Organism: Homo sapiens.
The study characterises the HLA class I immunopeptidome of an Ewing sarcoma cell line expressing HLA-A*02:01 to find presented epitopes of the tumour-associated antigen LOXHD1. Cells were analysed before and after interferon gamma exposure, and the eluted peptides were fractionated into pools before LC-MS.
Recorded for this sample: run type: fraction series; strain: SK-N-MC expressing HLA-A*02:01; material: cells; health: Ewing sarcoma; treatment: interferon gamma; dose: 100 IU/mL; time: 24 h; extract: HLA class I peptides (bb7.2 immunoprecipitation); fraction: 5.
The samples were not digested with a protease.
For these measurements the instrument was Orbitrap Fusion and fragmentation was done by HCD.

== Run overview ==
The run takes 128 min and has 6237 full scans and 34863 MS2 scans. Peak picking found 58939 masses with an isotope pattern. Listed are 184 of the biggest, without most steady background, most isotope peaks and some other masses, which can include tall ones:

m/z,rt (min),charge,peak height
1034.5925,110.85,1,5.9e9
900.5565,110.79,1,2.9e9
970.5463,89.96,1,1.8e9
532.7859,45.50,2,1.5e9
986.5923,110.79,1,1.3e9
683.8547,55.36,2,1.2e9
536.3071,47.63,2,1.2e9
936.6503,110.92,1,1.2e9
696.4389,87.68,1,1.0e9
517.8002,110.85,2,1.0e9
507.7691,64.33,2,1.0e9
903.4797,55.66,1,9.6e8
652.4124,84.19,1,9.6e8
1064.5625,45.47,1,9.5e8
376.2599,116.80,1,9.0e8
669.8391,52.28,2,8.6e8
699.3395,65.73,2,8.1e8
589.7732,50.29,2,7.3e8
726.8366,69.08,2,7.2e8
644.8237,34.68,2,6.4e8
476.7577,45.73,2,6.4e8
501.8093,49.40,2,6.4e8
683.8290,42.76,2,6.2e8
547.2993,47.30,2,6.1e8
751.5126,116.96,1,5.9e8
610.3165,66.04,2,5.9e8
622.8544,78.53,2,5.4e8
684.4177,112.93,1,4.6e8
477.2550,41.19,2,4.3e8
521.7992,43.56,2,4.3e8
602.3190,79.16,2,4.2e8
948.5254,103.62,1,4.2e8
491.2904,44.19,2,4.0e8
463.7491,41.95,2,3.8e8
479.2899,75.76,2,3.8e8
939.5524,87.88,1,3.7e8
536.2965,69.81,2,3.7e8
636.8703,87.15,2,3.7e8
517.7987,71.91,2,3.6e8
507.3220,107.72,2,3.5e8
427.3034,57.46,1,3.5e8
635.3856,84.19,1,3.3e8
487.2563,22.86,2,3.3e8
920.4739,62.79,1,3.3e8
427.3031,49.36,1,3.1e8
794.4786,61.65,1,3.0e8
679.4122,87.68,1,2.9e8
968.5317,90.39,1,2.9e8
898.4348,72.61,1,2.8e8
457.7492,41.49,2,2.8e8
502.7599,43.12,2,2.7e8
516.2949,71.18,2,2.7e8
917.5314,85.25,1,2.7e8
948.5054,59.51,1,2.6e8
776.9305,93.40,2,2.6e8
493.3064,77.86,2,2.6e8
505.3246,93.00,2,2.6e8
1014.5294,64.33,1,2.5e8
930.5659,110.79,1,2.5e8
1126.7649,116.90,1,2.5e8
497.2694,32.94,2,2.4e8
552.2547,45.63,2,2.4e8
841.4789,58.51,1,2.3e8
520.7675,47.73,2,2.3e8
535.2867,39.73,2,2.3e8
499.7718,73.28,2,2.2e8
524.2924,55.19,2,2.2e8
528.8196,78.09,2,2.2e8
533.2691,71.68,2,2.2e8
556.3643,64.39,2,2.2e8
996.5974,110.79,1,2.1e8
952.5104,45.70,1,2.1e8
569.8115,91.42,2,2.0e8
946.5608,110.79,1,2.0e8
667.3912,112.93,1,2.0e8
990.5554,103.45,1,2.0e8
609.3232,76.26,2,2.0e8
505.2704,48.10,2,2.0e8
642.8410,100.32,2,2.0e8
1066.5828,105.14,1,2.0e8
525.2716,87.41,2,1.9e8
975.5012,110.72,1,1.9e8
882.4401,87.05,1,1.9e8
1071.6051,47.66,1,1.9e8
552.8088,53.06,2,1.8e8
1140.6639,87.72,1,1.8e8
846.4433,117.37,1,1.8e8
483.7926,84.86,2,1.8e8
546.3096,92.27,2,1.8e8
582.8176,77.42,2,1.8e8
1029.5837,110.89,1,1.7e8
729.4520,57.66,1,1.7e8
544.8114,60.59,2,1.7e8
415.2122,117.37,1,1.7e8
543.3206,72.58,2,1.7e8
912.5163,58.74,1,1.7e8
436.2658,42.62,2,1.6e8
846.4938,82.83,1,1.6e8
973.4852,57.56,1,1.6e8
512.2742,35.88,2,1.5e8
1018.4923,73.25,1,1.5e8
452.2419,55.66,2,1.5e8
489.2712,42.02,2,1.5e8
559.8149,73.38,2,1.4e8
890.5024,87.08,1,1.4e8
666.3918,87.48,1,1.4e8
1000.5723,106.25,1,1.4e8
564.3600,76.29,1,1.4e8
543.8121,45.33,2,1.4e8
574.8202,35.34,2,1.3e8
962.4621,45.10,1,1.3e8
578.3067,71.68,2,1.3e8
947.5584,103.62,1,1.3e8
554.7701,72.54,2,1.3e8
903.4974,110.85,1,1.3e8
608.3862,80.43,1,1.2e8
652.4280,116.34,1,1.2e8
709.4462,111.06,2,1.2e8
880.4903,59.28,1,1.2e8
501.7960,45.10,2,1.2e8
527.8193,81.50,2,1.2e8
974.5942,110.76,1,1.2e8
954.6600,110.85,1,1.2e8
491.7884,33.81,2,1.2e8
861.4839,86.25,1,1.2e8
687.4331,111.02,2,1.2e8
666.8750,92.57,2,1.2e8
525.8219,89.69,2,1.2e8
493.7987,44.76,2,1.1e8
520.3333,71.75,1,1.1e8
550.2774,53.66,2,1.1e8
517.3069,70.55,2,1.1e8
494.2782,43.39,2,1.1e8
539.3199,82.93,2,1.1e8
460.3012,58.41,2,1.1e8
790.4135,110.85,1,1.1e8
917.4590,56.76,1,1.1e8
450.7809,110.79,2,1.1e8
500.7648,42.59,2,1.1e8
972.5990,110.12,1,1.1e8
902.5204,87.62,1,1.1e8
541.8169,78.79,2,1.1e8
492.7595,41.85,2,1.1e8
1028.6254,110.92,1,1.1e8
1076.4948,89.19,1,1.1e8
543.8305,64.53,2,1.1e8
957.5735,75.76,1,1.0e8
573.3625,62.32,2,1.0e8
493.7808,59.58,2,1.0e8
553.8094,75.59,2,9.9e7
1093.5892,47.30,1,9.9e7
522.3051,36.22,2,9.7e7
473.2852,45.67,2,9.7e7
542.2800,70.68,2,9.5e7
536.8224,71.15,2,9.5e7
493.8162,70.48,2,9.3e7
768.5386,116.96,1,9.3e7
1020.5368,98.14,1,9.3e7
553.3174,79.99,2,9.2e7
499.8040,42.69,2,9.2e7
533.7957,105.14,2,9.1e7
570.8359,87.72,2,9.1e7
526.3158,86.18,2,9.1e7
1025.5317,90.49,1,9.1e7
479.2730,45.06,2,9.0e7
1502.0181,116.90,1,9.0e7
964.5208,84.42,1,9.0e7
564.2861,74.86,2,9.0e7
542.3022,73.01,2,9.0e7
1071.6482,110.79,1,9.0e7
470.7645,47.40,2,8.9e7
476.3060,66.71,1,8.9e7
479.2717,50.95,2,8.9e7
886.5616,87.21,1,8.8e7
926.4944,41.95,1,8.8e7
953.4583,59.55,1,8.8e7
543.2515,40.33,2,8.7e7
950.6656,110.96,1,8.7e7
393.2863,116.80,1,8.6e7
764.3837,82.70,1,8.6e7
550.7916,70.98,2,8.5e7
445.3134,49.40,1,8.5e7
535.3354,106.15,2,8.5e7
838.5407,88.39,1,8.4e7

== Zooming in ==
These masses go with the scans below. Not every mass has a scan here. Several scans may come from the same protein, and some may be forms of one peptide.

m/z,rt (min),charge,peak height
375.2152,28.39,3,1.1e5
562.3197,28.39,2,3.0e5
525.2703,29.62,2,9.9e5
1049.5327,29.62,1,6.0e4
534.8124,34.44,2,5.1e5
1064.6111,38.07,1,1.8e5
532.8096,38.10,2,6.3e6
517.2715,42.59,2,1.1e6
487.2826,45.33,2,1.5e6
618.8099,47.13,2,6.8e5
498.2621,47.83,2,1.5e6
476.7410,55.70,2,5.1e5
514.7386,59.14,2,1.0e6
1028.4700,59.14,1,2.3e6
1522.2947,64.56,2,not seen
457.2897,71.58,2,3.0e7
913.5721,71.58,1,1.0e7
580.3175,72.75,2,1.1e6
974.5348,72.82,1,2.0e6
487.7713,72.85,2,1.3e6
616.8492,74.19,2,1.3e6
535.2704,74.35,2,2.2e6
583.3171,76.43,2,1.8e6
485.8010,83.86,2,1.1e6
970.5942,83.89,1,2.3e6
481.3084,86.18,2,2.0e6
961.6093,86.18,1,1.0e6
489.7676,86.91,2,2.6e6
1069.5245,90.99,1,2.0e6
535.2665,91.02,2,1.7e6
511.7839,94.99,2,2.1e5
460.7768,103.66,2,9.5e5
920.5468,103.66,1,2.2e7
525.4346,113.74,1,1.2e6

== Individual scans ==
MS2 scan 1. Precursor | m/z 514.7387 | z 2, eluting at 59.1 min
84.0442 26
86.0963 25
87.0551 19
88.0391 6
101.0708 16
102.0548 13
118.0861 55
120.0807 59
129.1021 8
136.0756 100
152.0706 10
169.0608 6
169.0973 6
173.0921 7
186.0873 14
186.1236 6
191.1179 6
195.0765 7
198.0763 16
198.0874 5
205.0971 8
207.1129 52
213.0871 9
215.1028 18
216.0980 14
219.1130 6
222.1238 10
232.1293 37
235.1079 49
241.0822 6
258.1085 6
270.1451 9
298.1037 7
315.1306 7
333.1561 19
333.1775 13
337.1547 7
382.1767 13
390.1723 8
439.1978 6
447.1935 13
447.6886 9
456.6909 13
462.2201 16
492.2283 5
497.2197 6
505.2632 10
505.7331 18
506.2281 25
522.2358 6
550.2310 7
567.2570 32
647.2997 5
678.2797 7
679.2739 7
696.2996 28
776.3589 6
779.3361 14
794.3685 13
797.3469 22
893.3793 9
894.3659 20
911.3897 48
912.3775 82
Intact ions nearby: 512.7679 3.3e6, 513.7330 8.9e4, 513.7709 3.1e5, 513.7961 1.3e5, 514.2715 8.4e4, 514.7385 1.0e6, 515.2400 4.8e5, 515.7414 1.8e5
Interpretation: YAFGQETNV (confidence 99%)
Protein: NADH dehydrogenase [ubiquinone] 1 alpha subcomplex subunit 2 (NDUFA2, O43678)
Assignments: 84.0442 immonium E-H2O, 87.0551 immonium N, 101.0708 immonium Q, 102.0548 immonium E, 118.0861 y1, 120.0807 immonium F, 136.0756 immonium Y, 186.0873 internal GQ, 191.1179 internal AF-CO, 198.0874 internal TN-H2O, 205.0971 internal FG, 207.1129 a2, 215.1028 y2-NH3, 216.0980 internal TN, 219.1130 internal AF, 232.1293 y2, 235.1079 b2, 258.1085 internal QE, 315.1306 internal GQE, 333.1561 internal FGQ, 333.1775 y3, 382.1767 b3, 439.1978 b4, 462.2201 y4, 505.7331 precursor-H2O++, 506.2281 precursor-NH3++, 550.2310 b5-NH3, 567.2570 b5, 647.2997 y6, 679.2739 b6-NH3, 696.2996 b6, 776.3589 y7-H2O, 779.3361 b7-H2O, 794.3685 y7, 797.3469 b7, 893.3793 b8-H2O, 894.3659 b8-NH3, 911.3897 b8

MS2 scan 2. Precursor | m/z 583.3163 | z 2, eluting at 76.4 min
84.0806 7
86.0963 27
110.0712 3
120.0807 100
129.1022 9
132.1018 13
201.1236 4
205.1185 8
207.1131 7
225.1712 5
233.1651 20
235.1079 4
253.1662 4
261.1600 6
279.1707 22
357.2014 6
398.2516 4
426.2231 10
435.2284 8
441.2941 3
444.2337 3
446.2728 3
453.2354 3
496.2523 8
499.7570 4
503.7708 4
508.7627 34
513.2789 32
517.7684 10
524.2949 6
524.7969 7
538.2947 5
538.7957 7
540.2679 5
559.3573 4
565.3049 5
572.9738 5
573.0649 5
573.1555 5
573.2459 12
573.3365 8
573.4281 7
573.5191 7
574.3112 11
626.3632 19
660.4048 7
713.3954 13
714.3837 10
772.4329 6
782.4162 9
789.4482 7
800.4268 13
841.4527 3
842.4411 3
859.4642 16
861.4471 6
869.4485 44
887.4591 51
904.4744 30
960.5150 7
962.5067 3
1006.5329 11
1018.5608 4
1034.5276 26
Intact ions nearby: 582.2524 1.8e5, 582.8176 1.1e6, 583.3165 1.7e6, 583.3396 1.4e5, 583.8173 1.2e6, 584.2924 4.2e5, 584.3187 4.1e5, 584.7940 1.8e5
Interpretation: RLQDLSSSFL (confidence 99%)
Protein: Nucleolar protein 9 (NOP9, Q86U38)
Assignments: 86.0963 immonium L/I, 120.0807 immonium F, 132.1018 y1, 201.1236 internal LS, 207.1131 internal SF-CO, 235.1079 internal SF, 253.1662 b2-NH3, 279.1707 y2, 357.2014 b6++, 398.2516 b3, 435.2284 y4-H2O, 444.2337 b8++, 453.2354 y4, 496.2523 b4-NH3, 508.7627 b9-H2O++, 513.2789 b4, 517.7684 b9++, 540.2679 y5, 574.3112 precursor-H2O++, 626.3632 b5, 713.3954 b6, 772.4329 a7, 782.4162 b7-H2O, 800.4268 b7, 859.4642 a8, 869.4485 b8-H2O, 887.4591 b8, 1006.5329 a9, 1034.5276 b9
Apparently also in the isolation window: FLDETLRSLA [z=2] - 261.1600 b2, 446.2728 y4, 559.3573 y5, 660.4048 y6, 789.4482 y7, 904.4744 y8

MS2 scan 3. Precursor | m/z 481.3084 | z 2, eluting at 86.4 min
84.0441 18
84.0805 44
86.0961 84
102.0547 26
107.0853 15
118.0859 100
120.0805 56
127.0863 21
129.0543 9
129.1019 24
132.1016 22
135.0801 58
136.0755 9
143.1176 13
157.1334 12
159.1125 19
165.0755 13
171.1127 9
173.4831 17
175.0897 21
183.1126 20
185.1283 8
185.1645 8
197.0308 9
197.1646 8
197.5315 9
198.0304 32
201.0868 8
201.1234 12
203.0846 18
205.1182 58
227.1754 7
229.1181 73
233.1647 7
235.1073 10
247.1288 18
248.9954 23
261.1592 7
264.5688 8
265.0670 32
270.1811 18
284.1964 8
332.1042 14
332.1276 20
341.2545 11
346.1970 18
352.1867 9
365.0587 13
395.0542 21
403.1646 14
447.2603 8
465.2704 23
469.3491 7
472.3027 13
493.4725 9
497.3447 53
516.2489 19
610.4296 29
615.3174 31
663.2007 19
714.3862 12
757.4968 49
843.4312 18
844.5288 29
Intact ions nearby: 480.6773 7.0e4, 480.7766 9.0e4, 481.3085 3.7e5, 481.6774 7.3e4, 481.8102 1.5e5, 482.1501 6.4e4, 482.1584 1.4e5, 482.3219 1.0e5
Interpretation: KVLGVLFSV (confidence 99%)
Protein: H(+)/Cl(-) exchange transporter 6 (CLCN6, P51797)
Assignments: 84.0805 immonium K-NH3, 86.0961 immonium L/I, 118.0859 y1, 120.0805 immonium F, 205.1182 y2, 270.1811 internal VLG, 341.2545 b3, 352.1867 y3, 447.2603 y4-H2O, 465.2704 y4, 469.3491 a5, 472.3027 precursor-H2O++, 497.3447 b5, 610.4296 b6, 757.4968 b7, 844.5288 b8

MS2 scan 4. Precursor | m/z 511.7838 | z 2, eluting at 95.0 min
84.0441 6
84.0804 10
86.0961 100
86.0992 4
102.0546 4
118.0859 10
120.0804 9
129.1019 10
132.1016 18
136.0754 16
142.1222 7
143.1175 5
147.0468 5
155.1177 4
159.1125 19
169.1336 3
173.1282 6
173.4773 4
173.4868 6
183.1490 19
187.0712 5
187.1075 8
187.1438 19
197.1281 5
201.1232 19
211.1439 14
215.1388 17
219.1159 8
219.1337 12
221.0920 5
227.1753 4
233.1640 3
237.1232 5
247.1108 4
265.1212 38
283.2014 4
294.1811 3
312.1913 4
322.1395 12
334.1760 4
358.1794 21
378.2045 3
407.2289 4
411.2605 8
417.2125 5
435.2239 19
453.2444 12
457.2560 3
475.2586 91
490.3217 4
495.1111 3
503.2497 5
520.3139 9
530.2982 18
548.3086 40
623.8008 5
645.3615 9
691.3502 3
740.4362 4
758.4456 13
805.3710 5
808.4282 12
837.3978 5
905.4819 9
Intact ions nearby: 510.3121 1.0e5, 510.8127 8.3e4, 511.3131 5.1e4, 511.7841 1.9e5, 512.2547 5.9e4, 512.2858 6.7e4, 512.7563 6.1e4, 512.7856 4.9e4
Interpretation: ITYGLPIM[Oxidation]V (confidence 99%)
Protein: H(+)/Cl(-) exchange transporter 6 (CLCN6, P51797)
Assignments: 86.0961 immonium L/I, 118.0859 y1, 136.0754 immonium Y, 183.1490 internal LP-CO, 187.1438 a2, 197.1281 b2-H2O, 201.1232 y2-CH4SO, 211.1439 internal LP, 215.1388 b2, 221.0920 internal YG, 247.1108 y2-H2O, 265.1212 y2, 322.1395 internal TYG, 334.1760 internal YGL, 358.1794 internal PIM[Oxidation], 378.2045 b3, 407.2289 a4, 411.2605 y4-CH4SO, 417.2125 b4-H2O, 435.2239 b4, 475.2586 y4, 520.3139 a5, 530.2982 b5-H2O, 548.3086 b5, 645.3615 b6, 740.4362 b7-H2O, 758.4456 b7, 808.4282 y7, 905.4819 b8

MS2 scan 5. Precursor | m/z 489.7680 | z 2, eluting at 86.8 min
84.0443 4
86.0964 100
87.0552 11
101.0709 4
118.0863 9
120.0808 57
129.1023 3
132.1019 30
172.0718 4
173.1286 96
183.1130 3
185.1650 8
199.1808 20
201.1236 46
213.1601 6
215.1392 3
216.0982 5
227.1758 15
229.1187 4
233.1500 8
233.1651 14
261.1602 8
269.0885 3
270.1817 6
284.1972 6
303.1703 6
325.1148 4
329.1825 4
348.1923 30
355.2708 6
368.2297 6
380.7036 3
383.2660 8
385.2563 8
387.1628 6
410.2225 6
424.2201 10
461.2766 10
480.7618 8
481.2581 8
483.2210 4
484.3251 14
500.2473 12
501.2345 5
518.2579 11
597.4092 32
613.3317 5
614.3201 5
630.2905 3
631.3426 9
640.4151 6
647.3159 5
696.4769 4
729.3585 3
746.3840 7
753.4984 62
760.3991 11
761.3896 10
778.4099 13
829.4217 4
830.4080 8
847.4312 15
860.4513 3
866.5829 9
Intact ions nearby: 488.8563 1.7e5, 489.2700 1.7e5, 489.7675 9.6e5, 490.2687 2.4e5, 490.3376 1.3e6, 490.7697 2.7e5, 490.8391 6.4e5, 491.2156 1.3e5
Interpretation: SLFLGNNTI (confidence 99%)
Protein: Zinc finger CCCH domain-containing protein 14 (ZC3H14, Q6PJT7)
Assignments: 86.0964 immonium L/I, 87.0552 immonium N, 120.0808 immonium F, 132.1019 y1, 172.0718 internal GN, 173.1286 a2, 183.1130 b2-H2O, 201.1236 b2, 215.1392 y2-H2O, 216.0982 internal NT, 233.1500 y2, 233.1651 internal LF-CO, 261.1602 internal LF, 329.1825 y3-H2O, 348.1923 b3, 387.1628 internal GNNT, 461.2766 b4, 480.7618 precursor-H2O++, 481.2581 precursor-NH3++, 500.2473 y5-H2O, 501.2345 y5-NH3, 518.2579 y5, 613.3317 y6-H2O, 631.3426 y6, 729.3585 b7-NH3, 746.3840 b7, 760.3991 y7-H2O, 761.3896 y7-NH3, 778.4099 y7, 829.4217 b8-H2O, 830.4080 b8-NH3, 847.4312 b8
Apparently also in the isolation window: ILGVLVPRL [z=2] - 227.1758 b2, 284.1972 b3, 383.2660 b4, 385.2563 y3, 484.3251 y4, 597.4092 y5, 696.4769 y6, 753.4984 y7, 866.5829 y8

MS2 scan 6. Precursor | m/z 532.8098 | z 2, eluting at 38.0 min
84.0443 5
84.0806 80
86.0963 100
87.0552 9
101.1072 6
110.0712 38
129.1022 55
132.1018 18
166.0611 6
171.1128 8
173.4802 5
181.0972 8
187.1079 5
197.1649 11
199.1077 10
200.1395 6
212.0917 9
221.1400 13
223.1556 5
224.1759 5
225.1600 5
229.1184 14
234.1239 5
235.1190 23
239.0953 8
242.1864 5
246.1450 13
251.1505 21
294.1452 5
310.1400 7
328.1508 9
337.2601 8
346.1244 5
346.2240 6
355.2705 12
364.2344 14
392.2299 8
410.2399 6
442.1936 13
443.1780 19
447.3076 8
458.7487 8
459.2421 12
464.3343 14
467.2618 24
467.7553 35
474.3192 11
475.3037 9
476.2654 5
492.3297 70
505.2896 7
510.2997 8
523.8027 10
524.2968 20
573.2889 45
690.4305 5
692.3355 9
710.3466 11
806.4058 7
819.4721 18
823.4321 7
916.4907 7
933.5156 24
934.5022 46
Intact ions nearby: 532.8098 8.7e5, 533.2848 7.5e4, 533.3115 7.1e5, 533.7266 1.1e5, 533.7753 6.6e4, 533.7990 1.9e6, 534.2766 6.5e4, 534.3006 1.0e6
Interpretation: KLIHPTENI (confidence 99%)
Protein: Abasic site processing protein HMCES (HMCES, Q96FZ2)
Assignments: 84.0443 immonium E-H2O, 84.0806 immonium K-NH3, 86.0963 immonium L/I, 87.0552 immonium N, 101.1072 a1, 110.0712 immonium H, 132.1018 y1, 171.1128 internal PT-CO, 181.0972 internal PT-H2O, 199.1077 internal PT, 223.1556 internal IH-CO, 224.1759 b2-H2O, 225.1600 b2-NH3, 229.1184 y2-NH3, 235.1190 internal HP, 242.1864 b2, 246.1450 y2, 251.1505 internal IH, 310.1400 internal PTE-H2O, 328.1508 internal PTE, 337.2601 b3-H2O, 355.2705 b3, 364.2344 internal LIH, 410.2399 b7++, 442.1936 internal PTEN, 458.7487 b8-NH3++, 464.3343 a4, 467.2618 b8++, 474.3192 b4-H2O, 475.3037 b4-NH3, 492.3297 b4, 523.8027 precursor-H2O++, 524.2968 precursor-NH3++, 573.2889 y5, 690.4305 b6, 692.3355 y6-H2O, 710.3466 y6, 806.4058 y7-NH3, 819.4721 b7, 823.4321 y7, 916.4907 b8-NH3, 933.5156 b8

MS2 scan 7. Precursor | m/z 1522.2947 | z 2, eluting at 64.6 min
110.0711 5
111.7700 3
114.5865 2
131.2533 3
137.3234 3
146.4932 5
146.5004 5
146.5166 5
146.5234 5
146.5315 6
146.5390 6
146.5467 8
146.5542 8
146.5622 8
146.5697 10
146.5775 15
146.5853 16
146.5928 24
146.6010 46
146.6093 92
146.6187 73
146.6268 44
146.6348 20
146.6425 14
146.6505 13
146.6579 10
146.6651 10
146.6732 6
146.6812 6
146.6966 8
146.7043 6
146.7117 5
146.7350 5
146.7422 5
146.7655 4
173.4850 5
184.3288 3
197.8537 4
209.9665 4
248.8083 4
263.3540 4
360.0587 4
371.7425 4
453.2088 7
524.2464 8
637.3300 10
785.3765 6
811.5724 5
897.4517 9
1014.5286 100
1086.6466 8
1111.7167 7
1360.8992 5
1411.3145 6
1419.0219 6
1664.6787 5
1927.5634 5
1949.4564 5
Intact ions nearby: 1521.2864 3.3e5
Interpretation: no peptide assigned

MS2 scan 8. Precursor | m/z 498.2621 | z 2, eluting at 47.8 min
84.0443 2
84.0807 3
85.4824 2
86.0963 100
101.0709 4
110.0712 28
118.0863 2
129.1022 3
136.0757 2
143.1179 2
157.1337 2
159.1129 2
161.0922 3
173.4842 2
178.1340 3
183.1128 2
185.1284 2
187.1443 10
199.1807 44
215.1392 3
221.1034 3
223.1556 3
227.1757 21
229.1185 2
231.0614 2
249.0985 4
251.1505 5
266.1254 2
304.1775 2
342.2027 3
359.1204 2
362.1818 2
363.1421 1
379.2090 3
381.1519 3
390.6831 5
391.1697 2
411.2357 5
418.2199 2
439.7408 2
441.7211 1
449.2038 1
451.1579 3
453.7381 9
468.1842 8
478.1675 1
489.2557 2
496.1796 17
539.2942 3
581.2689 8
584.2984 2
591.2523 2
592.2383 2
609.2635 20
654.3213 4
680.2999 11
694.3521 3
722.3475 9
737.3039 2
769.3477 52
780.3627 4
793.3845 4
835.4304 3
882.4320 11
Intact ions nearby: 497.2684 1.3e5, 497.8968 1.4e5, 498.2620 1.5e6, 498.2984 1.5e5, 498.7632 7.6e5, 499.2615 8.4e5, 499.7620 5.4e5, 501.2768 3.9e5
Interpretation: LLDDQHLAA (confidence 99%)
Protein: Lipase maturation factor 2 (LMF2, Q9BU23)
Assignments: 84.0443 immonium Q-NH3, 86.0963 immonium L/I, 101.0709 immonium Q, 110.0712 immonium H, 157.1337 internal LA-CO, 161.0922 y2, 185.1284 internal LA, 199.1807 a2, 223.1556 internal HL-CO, 227.1757 b2, 229.1185 internal LD, 231.0614 internal DD, 251.1505 internal HL, 266.1254 internal QH, 342.2027 b3, 359.1204 internal DDQ, 379.2090 internal QHL, 381.1519 internal DQH, 411.2357 y4, 418.2199 b7++, 441.7211 y8++, 453.7381 b8++, 489.2557 precursor-H2O++, 496.1796 internal DDQH, 539.2942 y5, 654.3213 y6, 694.3521 a6, 722.3475 b6, 769.3477 y7, 835.4304 b7, 882.4320 y8

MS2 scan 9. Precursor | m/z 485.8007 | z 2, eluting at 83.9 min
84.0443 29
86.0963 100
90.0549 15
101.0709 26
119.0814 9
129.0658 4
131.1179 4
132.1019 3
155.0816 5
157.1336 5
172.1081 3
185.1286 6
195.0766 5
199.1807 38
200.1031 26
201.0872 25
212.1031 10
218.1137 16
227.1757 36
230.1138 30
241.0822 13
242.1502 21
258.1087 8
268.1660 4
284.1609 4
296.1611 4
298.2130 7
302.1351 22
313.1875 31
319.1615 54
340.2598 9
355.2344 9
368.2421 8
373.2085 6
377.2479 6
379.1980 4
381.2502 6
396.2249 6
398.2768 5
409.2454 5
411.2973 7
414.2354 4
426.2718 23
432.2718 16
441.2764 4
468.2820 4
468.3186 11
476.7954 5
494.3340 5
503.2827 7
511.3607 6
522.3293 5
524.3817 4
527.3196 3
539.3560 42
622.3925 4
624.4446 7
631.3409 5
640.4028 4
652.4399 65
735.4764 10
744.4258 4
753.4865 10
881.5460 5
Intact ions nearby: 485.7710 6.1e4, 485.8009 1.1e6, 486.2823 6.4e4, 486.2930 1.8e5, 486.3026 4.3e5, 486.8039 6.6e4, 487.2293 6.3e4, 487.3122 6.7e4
Interpretation: QLLLATLQA (confidence 90%) or LALVAATLQA (confidence 10%)
Another sequence also explains some of the peaks.
Protein: ATP-binding cassette sub-family B member 6 (ABCB6, Q9NP58)
Assignments (top candidate): 84.0443 immonium Q-NH3, 86.0963 immonium L/I, 90.0549 y1, 101.0709 a1, 200.1031 y2-H2O, 201.0872 y2-NH3, 218.1137 y2, 242.1502 b2, 298.2130 internal LLA, 313.1875 y3-H2O, 340.2598 internal LLL, 355.2344 b3, 411.2973 internal LLLA, 414.2354 y4-H2O, 468.3186 b4, 476.7954 precursor-H2O++, 503.2827 y5, 511.3607 a5, 522.3293 b5-NH3, 539.3560 b5, 622.3925 b6-H2O, 640.4028 b6, 735.4764 b7-H2O, 753.4865 b7, 881.5460 b8

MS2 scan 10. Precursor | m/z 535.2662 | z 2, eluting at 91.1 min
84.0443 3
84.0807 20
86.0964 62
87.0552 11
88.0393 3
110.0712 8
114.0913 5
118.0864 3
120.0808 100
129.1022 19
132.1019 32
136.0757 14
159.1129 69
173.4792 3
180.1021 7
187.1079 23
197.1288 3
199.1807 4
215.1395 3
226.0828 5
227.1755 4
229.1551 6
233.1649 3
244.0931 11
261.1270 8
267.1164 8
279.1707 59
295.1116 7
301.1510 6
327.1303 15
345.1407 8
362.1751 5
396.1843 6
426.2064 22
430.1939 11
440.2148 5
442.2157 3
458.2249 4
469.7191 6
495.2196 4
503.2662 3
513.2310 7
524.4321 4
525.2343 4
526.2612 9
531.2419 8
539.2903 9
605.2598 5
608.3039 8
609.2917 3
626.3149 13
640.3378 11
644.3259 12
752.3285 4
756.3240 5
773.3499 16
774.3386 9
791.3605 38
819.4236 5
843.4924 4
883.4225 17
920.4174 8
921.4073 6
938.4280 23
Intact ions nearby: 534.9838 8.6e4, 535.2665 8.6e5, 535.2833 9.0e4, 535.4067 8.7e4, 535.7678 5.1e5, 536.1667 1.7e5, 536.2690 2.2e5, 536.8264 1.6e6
Interpretation: SVNETLM[Oxidation]FL (confidence 99%)
Protein: HAUS augmin-like complex subunit 6 (HAUS6, Q7Z4H7)
Assignments: 84.0443 immonium E-H2O, 86.0964 immonium L/I, 87.0552 immonium N, 114.0913 y1-H2O, 120.0808 immonium F, 132.1019 y1, 159.1129 a2, 187.1079 b2, 197.1288 internal TL-H2O, 215.1395 internal TL, 226.0828 internal NE-H2O, 244.0931 internal NE, 261.1270 internal LM[Oxidation], 267.1164 internal M[Oxidation]F-CO, 279.1707 y2, 295.1116 internal M[Oxidation]F, 301.1510 b3, 327.1303 internal NET-H2O, 345.1407 internal NET, 362.1751 internal TLM[Oxidation], 426.2064 y3, 430.1939 b4, 458.2249 internal NETL, 503.2662 precursor-CH4SO++, 513.2310 b5-H2O, 526.2612 precursor-H2O++, 531.2419 b5, 539.2903 y4, 626.3149 b6-H2O, 640.3378 y5, 644.3259 b6, 773.3499 b7-H2O, 774.3386 b7-NH3, 791.3605 b7, 819.4236 y7-CH4SO, 883.4225 y7, 920.4174 b8-H2O, 921.4073 b8-NH3, 938.4280 b8

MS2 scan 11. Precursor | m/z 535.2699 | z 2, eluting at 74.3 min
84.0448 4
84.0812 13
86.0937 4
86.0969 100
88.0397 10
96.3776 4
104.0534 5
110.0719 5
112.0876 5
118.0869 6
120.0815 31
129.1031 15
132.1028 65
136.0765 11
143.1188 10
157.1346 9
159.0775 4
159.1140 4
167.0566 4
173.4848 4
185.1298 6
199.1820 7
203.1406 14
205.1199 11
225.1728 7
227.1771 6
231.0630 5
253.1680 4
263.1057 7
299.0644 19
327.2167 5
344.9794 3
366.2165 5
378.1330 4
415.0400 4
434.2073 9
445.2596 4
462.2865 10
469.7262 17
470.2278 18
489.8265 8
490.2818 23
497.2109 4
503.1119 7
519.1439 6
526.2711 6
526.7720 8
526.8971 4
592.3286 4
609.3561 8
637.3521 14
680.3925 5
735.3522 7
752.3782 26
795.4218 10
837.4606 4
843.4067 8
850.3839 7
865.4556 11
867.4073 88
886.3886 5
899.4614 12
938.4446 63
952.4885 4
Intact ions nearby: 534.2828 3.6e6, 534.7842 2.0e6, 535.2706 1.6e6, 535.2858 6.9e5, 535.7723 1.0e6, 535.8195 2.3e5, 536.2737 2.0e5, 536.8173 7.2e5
Interpretation: RLGYFDDAL (confidence 99%)
Protein: Tetratricopeptide repeat protein 32 (TTC32, Q5I0X7)
Assignments: 86.0969 immonium L/I, 88.0397 immonium D, 112.0876 immonium R-NH3, 120.0815 immonium F, 132.1028 y1, 136.0765 immonium Y, 185.1298 y2-H2O, 203.1406 y2, 231.0630 internal DD, 253.1680 b2-NH3, 263.1057 internal FD, 327.2167 b3, 378.1330 internal FDD, 434.2073 b7++, 462.2865 a4, 469.7262 b8++, 470.2278 b8++ isotope, 490.2818 b4, 526.2711 precursor-H2O++, 609.3561 a5, 637.3521 b5, 735.3522 b6-NH3, 752.3782 b6, 850.3839 b7-NH3, 867.4073 b7, 938.4446 b8

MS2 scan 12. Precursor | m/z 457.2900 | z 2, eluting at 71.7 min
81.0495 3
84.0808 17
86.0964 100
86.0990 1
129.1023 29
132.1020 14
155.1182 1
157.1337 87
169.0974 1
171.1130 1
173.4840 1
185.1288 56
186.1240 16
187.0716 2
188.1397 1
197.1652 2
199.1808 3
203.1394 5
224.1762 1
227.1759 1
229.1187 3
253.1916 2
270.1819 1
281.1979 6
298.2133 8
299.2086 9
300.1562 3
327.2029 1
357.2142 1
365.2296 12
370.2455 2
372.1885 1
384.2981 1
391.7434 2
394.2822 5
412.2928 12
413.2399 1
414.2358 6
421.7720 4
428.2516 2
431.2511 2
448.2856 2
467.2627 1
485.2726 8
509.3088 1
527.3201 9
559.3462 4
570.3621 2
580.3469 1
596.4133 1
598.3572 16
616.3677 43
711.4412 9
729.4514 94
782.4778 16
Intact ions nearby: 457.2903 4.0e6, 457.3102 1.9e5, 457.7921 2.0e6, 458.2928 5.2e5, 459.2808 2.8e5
Interpretation: ALLGKLDAI (confidence 99%)
Protein: Geranylgeranyl transferase type-2 subunit beta (RABGGTB, P53611)
Assignments: 84.0808 immonium K-NH3, 86.0964 immonium L/I, 132.1020 y1, 157.1337 a2, 171.1130 internal LG, 185.1288 b2, 186.1240 internal GK, 187.0716 internal DA, 199.1808 internal LL-CO, 203.1394 y2, 227.1759 internal LL, 229.1187 internal LD, 298.2133 b3, 299.2086 internal LGK, 300.1562 y3-H2O, 357.2142 internal KLD, 365.2296 y7++, 391.7434 b8++, 412.2928 internal LLGK, 413.2399 y4-H2O, 414.2358 internal GKLD, 421.7720 y8++, 428.2516 internal KLDA, 431.2511 y4, 448.2856 precursor-H2O++, 559.3462 y5, 596.4133 b6, 598.3572 y6-H2O, 616.3677 y6, 711.4412 b7, 729.4514 y7, 782.4778 b8

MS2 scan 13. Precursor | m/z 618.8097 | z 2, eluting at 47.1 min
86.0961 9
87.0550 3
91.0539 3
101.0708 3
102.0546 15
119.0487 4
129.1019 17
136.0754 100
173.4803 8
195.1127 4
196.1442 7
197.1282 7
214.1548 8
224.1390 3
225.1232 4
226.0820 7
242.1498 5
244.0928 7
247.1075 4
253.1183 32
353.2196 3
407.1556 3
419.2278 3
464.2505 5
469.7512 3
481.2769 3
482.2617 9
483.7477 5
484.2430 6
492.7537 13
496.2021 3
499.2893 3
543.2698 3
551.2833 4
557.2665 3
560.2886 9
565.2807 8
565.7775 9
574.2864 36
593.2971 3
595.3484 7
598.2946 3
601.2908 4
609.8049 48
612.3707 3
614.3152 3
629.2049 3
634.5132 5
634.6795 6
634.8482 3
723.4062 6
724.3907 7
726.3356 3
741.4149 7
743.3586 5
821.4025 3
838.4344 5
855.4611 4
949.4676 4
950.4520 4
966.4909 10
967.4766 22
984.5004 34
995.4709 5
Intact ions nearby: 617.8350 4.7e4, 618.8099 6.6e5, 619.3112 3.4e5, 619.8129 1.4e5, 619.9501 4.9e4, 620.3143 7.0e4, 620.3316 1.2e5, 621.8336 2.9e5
Interpretation: QLKELENEYA (confidence 99%)
Protein: Homeobox protein Hox-D13 (HOXD13, P35453)
Assignments: 86.0961 immonium L/I, 87.0550 immonium N, 101.0708 a1, 102.0546 immonium E, 136.0754 immonium Y, 214.1548 a2, 224.1390 b2-H2O, 225.1232 b2-NH3, 226.0820 internal EN-H2O, 242.1498 b2, 244.0928 internal EN, 253.1183 y2, 353.2196 b3-NH3, 407.1556 internal NEY, 419.2278 b7-H2O++, 481.2769 b4-H2O, 482.2617 b4-NH3, 483.7477 b8-H2O++, 484.2430 b8-NH3++, 492.7537 b8++, 496.2021 y4, 499.2893 b4, 565.2807 b9-H2O++, 565.7775 b9-NH3++, 574.2864 b9++, 595.3484 b5-NH3, 609.8049 precursor-H2O++, 612.3707 b5, 723.4062 b6-H2O, 724.3907 b6-NH3, 741.4149 b6, 838.4344 b7-NH3, 855.4611 b7, 966.4909 b8-H2O, 967.4766 b8-NH3, 984.5004 b8, 995.4709 y8

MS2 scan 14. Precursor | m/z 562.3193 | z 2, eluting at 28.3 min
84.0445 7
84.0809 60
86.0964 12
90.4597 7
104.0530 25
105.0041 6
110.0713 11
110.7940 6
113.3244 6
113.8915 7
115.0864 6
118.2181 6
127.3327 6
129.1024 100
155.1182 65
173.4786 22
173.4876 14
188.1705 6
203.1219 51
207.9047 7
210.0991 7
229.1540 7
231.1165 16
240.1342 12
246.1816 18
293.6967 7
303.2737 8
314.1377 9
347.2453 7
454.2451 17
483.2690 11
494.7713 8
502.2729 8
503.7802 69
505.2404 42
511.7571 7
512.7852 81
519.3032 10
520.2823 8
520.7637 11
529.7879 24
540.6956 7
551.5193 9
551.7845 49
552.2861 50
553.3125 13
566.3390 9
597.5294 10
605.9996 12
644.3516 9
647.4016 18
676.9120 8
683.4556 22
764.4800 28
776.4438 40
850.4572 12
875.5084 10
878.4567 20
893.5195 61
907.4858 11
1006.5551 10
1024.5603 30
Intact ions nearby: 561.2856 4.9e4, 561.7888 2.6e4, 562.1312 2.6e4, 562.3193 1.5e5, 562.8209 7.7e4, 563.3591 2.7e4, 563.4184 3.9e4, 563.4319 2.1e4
Interpretation: VMEKRSFKV (confidence 99%)
Protein: Abasic site processing protein HMCES (HMCES, Q96FZ2)
Assignments: 84.0445 immonium E-H2O, 84.0809 immonium K-NH3, 104.0530 immonium M, 203.1219 a2, 229.1540 y2-NH3, 231.1165 b2, 246.1816 y2, 494.7713 b8-H2O++, 503.7802 b8++, 512.7852 y8++, 519.3032 internal KRSF, 553.3125 precursor-H2O++, 644.3516 b5, 764.4800 y6, 850.4572 a7, 875.5084 y7-H2O, 878.4567 b7, 893.5195 y7, 1006.5551 b8, 1024.5603 y8

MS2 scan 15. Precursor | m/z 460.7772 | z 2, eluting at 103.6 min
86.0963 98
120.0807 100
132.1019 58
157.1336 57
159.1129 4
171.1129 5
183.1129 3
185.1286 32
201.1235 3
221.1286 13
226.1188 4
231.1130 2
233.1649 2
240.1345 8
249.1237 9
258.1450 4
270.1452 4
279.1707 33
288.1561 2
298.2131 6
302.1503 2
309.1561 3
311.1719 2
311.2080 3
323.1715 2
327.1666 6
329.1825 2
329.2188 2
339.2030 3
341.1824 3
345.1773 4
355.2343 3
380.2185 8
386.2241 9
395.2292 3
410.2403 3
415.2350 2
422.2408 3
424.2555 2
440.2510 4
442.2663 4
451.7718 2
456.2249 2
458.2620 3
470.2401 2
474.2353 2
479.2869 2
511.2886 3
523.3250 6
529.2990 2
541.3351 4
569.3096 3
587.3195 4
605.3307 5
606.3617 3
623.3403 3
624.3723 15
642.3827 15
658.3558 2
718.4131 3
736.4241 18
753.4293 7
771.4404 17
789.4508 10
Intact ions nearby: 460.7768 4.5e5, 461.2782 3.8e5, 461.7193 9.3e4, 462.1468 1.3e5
Interpretation: AILGSVTFL (confidence 99%)
Protein: Dolichyl-diphosphooligosaccharide--protein glycosyltransferase subunit 2 (RPN2, P04844)
Assignments: 86.0963 immonium L/I, 120.0807 immonium F, 132.1019 y1, 157.1336 a2, 171.1129 internal LG, 183.1129 internal VT-H2O, 185.1286 b2, 201.1235 internal VT, 221.1286 internal TF-CO, 231.1130 internal TF-H2O, 240.1345 internal LGS-H2O, 249.1237 internal TF, 258.1450 internal LGS, 270.1452 internal SVT-H2O, 279.1707 y2, 288.1561 internal SVT, 298.2131 b3, 345.1773 internal GSVT, 355.2343 b4, 380.2185 y3, 424.2555 b5-H2O, 442.2663 b5, 451.7718 precursor-H2O++, 479.2869 y4, 523.3250 b6-H2O, 541.3351 b6, 605.3307 y6-H2O, 623.3403 y6, 624.3723 b7-H2O, 642.3827 b7, 718.4131 y7-H2O, 736.4241 y7, 771.4404 b8-H2O, 789.4508 b8

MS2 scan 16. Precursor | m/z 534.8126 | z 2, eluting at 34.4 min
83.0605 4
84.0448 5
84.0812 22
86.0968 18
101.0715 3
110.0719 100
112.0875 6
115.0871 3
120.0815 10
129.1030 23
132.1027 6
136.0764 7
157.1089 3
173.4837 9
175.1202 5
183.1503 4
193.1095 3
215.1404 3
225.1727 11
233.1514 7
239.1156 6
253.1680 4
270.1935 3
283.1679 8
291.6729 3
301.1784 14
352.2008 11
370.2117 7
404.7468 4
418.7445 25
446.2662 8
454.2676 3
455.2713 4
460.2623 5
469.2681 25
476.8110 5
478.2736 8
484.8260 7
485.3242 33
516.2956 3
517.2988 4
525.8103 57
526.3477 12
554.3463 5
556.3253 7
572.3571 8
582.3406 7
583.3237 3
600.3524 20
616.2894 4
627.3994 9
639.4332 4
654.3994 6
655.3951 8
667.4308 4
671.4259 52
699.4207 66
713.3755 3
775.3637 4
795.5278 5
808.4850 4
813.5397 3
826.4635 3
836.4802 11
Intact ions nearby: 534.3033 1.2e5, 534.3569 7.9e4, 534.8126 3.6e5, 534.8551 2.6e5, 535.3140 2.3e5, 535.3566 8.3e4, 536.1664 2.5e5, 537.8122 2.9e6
Interpretation: RLQTTVHTL (confidence 99%)
Protein: S1 RNA-binding domain-containing protein 1 (SRBD1, Q8N5C6)
Assignments: 84.0448 immonium Q-NH3, 86.0968 immonium L/I, 101.0715 immonium Q, 110.0719 immonium H, 112.0875 immonium R-NH3, 132.1027 y1, 215.1404 y2-H2O, 233.1514 y2, 239.1156 internal HT, 253.1680 b2-NH3, 270.1935 b2, 291.6729 b5-H2O++, 352.2008 y3-H2O, 370.2117 y3, 418.7445 b7++, 460.2623 b8-H2O++, 469.2681 b8++, 525.8103 precursor-H2O++, 572.3571 a5, 582.3406 b5-H2O, 583.3237 b5-NH3, 600.3524 b5, 671.4259 a6, 699.4207 b6, 808.4850 a7, 836.4802 b7

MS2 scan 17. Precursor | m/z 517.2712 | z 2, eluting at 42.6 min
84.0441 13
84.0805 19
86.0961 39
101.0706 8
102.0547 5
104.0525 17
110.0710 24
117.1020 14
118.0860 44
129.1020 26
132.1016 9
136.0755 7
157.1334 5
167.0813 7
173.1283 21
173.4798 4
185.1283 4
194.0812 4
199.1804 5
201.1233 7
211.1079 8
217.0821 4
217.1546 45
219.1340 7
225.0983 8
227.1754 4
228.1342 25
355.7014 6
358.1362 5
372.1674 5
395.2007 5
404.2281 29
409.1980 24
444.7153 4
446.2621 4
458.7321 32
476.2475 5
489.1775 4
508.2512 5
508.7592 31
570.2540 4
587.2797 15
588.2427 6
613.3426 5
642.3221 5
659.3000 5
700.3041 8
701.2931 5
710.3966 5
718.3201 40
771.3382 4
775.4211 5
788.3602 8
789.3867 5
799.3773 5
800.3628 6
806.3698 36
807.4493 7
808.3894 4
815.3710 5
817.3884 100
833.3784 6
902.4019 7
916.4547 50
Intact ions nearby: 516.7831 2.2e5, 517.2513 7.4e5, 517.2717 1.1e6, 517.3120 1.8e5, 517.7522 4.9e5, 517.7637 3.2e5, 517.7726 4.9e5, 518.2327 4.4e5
Interpretation: KTNDQMVVV (confidence 98%)
Protein: 26S proteasome non-ATPase regulatory subunit 7 (PSMD7, P51665)
Assignments: 84.0441 immonium Q-NH3, 84.0805 immonium K-NH3, 101.0706 immonium Q, 104.0525 immonium M, 118.0860 y1, 217.1546 y2, 358.1362 internal NDQ, 409.1980 b7++, 458.7321 b8++, 489.1775 internal NDQM, 508.7592 precursor-NH3++, 570.2540 b5-NH3, 587.2797 b5, 700.3041 b6-H2O, 701.2931 b6-NH3, 718.3201 b6, 799.3773 b7-H2O, 800.3628 b7-NH3, 817.3884 b7, 916.4547 b8

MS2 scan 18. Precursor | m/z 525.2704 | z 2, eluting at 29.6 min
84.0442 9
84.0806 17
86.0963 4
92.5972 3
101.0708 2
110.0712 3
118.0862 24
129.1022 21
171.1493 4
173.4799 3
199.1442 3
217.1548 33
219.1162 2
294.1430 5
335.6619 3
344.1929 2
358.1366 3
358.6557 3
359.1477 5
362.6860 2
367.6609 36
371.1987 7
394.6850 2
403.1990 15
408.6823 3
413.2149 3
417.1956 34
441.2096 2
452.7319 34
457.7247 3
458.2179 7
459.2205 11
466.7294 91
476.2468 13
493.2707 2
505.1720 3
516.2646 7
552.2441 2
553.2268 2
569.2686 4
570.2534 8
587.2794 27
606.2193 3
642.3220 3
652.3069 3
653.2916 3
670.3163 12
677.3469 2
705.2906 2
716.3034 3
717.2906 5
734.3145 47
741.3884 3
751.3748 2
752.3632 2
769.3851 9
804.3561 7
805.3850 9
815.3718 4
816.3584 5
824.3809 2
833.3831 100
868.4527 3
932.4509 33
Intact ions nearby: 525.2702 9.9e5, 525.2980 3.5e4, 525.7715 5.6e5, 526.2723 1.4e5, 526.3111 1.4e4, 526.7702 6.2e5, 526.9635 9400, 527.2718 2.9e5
Compared with scan 17, the neutral mass is about 16.00 Da heavier. The peaks in common include that scan's b5, y1 and y2. Shifted by that mass, divided by the ion's charge: scan 17's b6 to 734.3145, b7 to 833.3831, b7++ to 417.1956, b8 to 932.4509, b8++ to 466.7294.
Interpretation: KTNDQM[Oxidation]VVV (confidence 99%)
Protein: 26S proteasome non-ATPase regulatory subunit 7 (PSMD7, P51665)
Assignments: 84.0442 immonium Q-NH3, 84.0806 immonium K-NH3, 101.0708 immonium Q, 118.0862 y1, 199.1442 y2-H2O, 217.1548 y2, 294.1430 b5++, 344.1929 b3, 358.1366 internal NDQ, 358.6557 b6-H2O++, 359.1477 b6-NH3++, 367.6609 b6++, 408.6823 b7-NH3++, 417.1956 b7++, 441.2096 b4-H2O, 457.7247 b8-H2O++, 458.2179 b8-NH3++, 459.2205 b4, 466.7294 b8++, 493.2707 precursor-CH4SO++, 505.1720 internal NDQM[Oxidation], 516.2646 precursor-H2O++, 569.2686 b5-H2O, 570.2534 b5-NH3, 587.2794 b5, 670.3163 b6-CH4SO, 716.3034 b6-H2O, 717.2906 b6-NH3, 734.3145 b6, 769.3851 b7-CH4SO, 805.3850 a7, 815.3718 b7-H2O, 816.3584 b7-NH3, 833.3831 b7, 868.4527 b8-CH4SO, 932.4509 b8

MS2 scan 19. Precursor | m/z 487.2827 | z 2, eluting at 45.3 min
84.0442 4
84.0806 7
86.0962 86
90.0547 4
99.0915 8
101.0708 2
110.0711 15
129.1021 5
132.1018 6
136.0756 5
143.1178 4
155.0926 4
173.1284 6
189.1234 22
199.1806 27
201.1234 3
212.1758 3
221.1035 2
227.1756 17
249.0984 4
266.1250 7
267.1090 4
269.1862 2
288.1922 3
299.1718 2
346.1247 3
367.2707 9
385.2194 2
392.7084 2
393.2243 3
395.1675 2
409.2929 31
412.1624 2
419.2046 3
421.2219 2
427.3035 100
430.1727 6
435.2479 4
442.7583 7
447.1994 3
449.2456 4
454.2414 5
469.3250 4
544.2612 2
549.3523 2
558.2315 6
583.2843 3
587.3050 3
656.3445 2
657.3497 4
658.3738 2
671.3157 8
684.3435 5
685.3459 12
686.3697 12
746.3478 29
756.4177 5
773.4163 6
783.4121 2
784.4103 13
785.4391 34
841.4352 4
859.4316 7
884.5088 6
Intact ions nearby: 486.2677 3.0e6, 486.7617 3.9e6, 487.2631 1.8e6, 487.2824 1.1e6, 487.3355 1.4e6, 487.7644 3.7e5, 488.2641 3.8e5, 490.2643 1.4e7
Interpretation: KLSEEVVVA (confidence 98%)
Protein: Zinc finger CCCH domain-containing protein 14 (ZC3H14, Q6PJT7)
Assignments: 84.0442 immonium E-H2O, 84.0806 immonium K-NH3, 86.0962 immonium L/I, 90.0547 y1, 189.1234 y2, 288.1922 y3, 346.1247 internal SEE, 393.2243 b7++, 442.7583 b8++, 587.3050 b5, 658.3738 a6, 686.3697 b6, 785.4391 b7, 884.5088 b8

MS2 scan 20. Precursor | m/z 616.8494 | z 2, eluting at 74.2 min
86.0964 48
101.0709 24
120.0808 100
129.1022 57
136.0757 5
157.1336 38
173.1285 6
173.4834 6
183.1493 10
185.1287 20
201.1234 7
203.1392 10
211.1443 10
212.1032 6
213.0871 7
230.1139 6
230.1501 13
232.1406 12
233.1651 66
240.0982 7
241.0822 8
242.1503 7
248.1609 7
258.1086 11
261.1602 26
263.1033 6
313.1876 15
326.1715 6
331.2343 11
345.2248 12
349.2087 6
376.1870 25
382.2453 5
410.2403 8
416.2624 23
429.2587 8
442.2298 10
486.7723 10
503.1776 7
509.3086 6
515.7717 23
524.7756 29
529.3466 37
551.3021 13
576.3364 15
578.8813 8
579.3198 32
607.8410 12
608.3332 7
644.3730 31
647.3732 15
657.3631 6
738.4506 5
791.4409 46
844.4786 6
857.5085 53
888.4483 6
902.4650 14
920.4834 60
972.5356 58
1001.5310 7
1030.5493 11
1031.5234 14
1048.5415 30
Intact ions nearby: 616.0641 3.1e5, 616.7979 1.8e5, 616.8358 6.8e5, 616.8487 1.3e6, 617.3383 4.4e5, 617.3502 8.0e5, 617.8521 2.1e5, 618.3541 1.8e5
Interpretation: FLDPLAGAVTKT (confidence 99%)
Protein: WASH complex subunit 1 (WASHC1, A8K0Z3) (or a close relative)
Assignments: 86.0964 immonium L/I, 120.0808 immonium F, 230.1501 y2-H2O, 233.1651 a2, 242.1503 internal LAG, 248.1609 y2, 261.1602 b2, 326.1715 internal LDP, 349.2087 y3, 376.1870 b3, 410.2403 internal PLAGA, 429.2587 y9++, 486.7723 y10++, 509.3086 internal PLAGAV, 576.3364 y6, 607.8410 precursor-H2O++, 608.3332 precursor-NH3++, 647.3732 y7, 657.3631 b6, 857.5085 y9, 972.5356 y10
Apparently also in the isolation window: ALQEFDLALRG [z=2] - 185.1287 b2, 232.1406 y2, 313.1876 b3, 345.2248 y3, 416.2624 y4, 442.2298 b4, 529.3466 y5, 644.3730 y6, 791.4409 y7, 888.4483 b8, 920.4834 y8, 1001.5310 b9, 1048.5415 y9

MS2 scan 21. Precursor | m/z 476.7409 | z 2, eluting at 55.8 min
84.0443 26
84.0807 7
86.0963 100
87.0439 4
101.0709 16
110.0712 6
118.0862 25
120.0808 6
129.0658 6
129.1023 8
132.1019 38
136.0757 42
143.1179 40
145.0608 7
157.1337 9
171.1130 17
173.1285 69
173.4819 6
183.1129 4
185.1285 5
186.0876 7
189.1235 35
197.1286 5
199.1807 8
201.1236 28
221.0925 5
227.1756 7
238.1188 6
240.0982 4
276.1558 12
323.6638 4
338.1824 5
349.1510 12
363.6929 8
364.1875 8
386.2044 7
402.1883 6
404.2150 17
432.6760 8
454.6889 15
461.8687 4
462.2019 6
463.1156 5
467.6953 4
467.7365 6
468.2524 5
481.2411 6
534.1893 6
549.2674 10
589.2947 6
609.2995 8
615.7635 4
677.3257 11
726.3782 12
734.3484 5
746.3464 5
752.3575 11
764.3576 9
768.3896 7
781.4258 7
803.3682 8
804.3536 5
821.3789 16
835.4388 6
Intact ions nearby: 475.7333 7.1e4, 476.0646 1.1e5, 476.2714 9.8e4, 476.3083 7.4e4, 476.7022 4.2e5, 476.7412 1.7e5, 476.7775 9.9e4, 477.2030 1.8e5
Interpretation: TVFGGSAGGSI (confidence 80%) or none of these (confidence 20%)
Protein: Carboxylesterase 3 (CES3, Q6UWW8), if the peptide is right
Assignments: 86.0963 immonium L/I, 101.0709 internal AG-CO, 120.0808 immonium F, 129.0658 internal AG, 132.1019 y1, 145.0608 internal GS, 173.1285 a2, 183.1129 b2-H2O, 186.0876 internal AGG, 201.1236 b2, 276.1558 y3, 349.1510 internal FGGS, 386.2044 y5-H2O, 404.2150 y5, 467.7365 precursor-H2O++, 549.2674 b6, 677.3257 b8, 734.3484 b9, 752.3575 y9, 803.3682 b10-H2O, 821.3789 b10

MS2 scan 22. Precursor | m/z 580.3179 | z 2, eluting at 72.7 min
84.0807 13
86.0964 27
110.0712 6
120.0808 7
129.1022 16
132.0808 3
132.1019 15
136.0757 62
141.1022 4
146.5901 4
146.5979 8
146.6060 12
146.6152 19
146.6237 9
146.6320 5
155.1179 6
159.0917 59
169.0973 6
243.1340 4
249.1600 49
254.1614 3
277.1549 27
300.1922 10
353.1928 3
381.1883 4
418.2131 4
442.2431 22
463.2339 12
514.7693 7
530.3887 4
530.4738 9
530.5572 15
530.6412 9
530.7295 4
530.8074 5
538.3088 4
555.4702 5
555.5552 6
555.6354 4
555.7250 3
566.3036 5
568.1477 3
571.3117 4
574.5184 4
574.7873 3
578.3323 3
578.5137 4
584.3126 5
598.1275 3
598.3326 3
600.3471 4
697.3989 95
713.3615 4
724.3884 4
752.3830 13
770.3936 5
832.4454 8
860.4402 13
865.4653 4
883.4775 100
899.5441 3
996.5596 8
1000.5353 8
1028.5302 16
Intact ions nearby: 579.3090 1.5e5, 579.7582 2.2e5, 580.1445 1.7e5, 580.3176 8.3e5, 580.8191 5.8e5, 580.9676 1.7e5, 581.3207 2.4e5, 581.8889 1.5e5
Interpretation: YLWPRGSPAL (confidence 99%)
Protein: ATP-binding cassette sub-family B member 6 (ABCB6, Q9NP58)
Assignments: 86.0964 immonium L/I, 132.1019 y1, 136.0757 immonium Y, 141.1022 internal PA-CO, 159.0917 immonium W, 169.0973 internal PA, 249.1600 a2, 254.1614 internal PR, 277.1549 b2, 300.1922 y3, 442.2431 y8++, 463.2339 b3, 514.7693 b9++, 566.3036 internal PRGSPA, 571.3117 precursor-H2O++, 600.3471 y6, 697.3989 y7, 832.4454 a7, 860.4402 b7, 865.4653 y8-H2O, 883.4775 y8, 996.5596 y9, 1000.5353 a9, 1028.5302 b9

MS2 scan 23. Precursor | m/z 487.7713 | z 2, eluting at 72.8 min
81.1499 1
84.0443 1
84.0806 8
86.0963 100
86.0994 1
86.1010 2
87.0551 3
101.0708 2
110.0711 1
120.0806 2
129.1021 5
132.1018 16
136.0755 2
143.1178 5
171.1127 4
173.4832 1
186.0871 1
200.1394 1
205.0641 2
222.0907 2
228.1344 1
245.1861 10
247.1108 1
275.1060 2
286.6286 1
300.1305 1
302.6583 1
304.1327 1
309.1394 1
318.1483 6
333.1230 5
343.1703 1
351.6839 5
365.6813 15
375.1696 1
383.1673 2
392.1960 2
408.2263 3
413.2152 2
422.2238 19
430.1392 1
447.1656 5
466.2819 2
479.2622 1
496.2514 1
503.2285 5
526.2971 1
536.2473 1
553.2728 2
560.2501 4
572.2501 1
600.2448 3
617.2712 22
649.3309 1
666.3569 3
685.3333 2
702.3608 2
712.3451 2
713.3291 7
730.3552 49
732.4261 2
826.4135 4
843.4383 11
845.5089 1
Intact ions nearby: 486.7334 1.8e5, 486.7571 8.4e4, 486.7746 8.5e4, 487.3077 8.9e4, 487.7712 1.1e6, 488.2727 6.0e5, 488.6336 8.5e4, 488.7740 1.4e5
Interpretation: AVM[Oxidation]GQNLIL (confidence 99%)
Protein: 6-phosphogluconate dehydrogenase, decarboxylating (PGD, P52209)
Assignments: 84.0443 immonium Q-NH3, 86.0963 immonium L/I, 87.0551 immonium N, 101.0708 immonium Q, 132.1018 y1, 143.1178 a2, 171.1127 b2, 186.0871 internal GQ, 200.1394 internal NL-CO, 205.0641 internal M[Oxidation]G, 228.1344 internal NL, 245.1861 y2, 247.1108 internal VM[Oxidation], 300.1305 internal GQN, 304.1327 internal VM[Oxidation]G, 318.1483 b3, 333.1230 internal M[Oxidation]GQ, 375.1696 b4, 413.2152 internal GQNL, 447.1656 internal M[Oxidation]GQN, 479.2622 precursor-NH3++, 503.2285 b5, 553.2728 b6-CH4SO, 600.2448 b6-NH3, 617.2712 b6, 666.3569 b7-CH4SO, 702.3608 a7, 712.3451 b7-H2O, 713.3291 b7-NH3, 730.3552 b7, 826.4135 b8-NH3, 843.4383 b8

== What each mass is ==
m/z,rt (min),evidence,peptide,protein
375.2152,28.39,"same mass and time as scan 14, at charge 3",VMEKRSFKV,HMCES
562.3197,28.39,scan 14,VMEKRSFKV,HMCES
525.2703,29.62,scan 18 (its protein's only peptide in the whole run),KTNDQM[Oxidation]VVV,PSMD7 (rests on one peptide)
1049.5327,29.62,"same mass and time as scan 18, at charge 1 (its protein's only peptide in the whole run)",KTNDQM[Oxidation]VVV,PSMD7 (rests on one peptide)
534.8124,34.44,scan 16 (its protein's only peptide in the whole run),RLQTTVHTL,SRBD1 (rests on one peptide)
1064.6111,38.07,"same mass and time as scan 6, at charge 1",KLIHPTENI,HMCES
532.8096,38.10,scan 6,KLIHPTENI,HMCES
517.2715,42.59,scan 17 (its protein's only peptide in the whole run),KTNDQMVVV,PSMD7 (rests on one peptide)
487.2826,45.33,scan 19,KLSEEVVVA,ZC3H14
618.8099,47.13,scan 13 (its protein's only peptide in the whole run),QLKELENEYA,HOXD13 (rests on one peptide)
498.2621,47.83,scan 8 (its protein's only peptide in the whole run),LLDDQHLAA,LMF2 (rests on one peptide)
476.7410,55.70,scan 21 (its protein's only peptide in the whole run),TVFGGSAGGSI (uncertain),"CES3, if the peptide is right (rests on one peptide)"
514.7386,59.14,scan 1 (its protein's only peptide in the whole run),YAFGQETNV,NDUFA2 (rests on one peptide)
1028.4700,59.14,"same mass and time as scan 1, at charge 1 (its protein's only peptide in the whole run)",YAFGQETNV,NDUFA2 (rests on one peptide)
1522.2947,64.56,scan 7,not assigned,-
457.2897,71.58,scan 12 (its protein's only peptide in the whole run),ALLGKLDAI,RABGGTB (rests on one peptide)
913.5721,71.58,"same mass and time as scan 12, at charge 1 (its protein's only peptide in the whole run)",ALLGKLDAI,RABGGTB (rests on one peptide)
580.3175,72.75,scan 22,YLWPRGSPAL,ABCB6
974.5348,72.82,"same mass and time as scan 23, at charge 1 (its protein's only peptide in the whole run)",AVM[Oxidation]GQNLIL,PGD (rests on one peptide)
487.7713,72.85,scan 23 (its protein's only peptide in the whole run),AVM[Oxidation]GQNLIL,PGD (rests on one peptide)
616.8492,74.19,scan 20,FLDPLAGAVTKT,WASHC1 (or a close relative)
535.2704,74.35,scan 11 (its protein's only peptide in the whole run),RLGYFDDAL,TTC32 (rests on one peptide)
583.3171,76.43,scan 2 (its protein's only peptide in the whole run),RLQDLSSSFL,NOP9 (rests on one peptide)
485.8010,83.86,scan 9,QLLLATLQA,ABCB6
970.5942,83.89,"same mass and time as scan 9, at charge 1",QLLLATLQA,ABCB6
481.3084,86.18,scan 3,KVLGVLFSV,CLCN6
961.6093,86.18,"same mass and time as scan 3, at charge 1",KVLGVLFSV,CLCN6
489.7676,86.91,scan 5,SLFLGNNTI,ZC3H14
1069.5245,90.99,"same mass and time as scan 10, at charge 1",SVNETLM[Oxidation]FL,HAUS6
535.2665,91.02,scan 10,SVNETLM[Oxidation]FL,HAUS6
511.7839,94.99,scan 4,ITYGLPIM[Oxidation]V,CLCN6
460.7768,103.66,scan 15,AILGSVTFL,RPN2
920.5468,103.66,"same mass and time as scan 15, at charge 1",AILGSVTFL,RPN2
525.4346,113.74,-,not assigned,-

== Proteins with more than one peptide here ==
- Scans 3 and 4: 2 peptides of H(+)/Cl(-) exchange transporter 6 (CLCN6, P51797). These scans cover residues 183-191 and 551-559 of its 869 residues.
- Scans 5 and 19: 2 peptides of Zinc finger CCCH domain-containing protein 14 (ZC3H14, Q6PJT7). These scans cover residues 52-60 and 473-481 of its 736 residues.
- Scans 6 and 14: 2 peptides of Abasic site processing protein HMCES (HMCES, Q96FZ2). These scans cover residues 102-110 and 239-247 of its 354 residues.
- Scans 9 and 22: 2 peptides of ATP-binding cassette sub-family B member 6 (ABCB6, Q9NP58). These scans cover residues 76-84 and 252-261 of its 842 residues.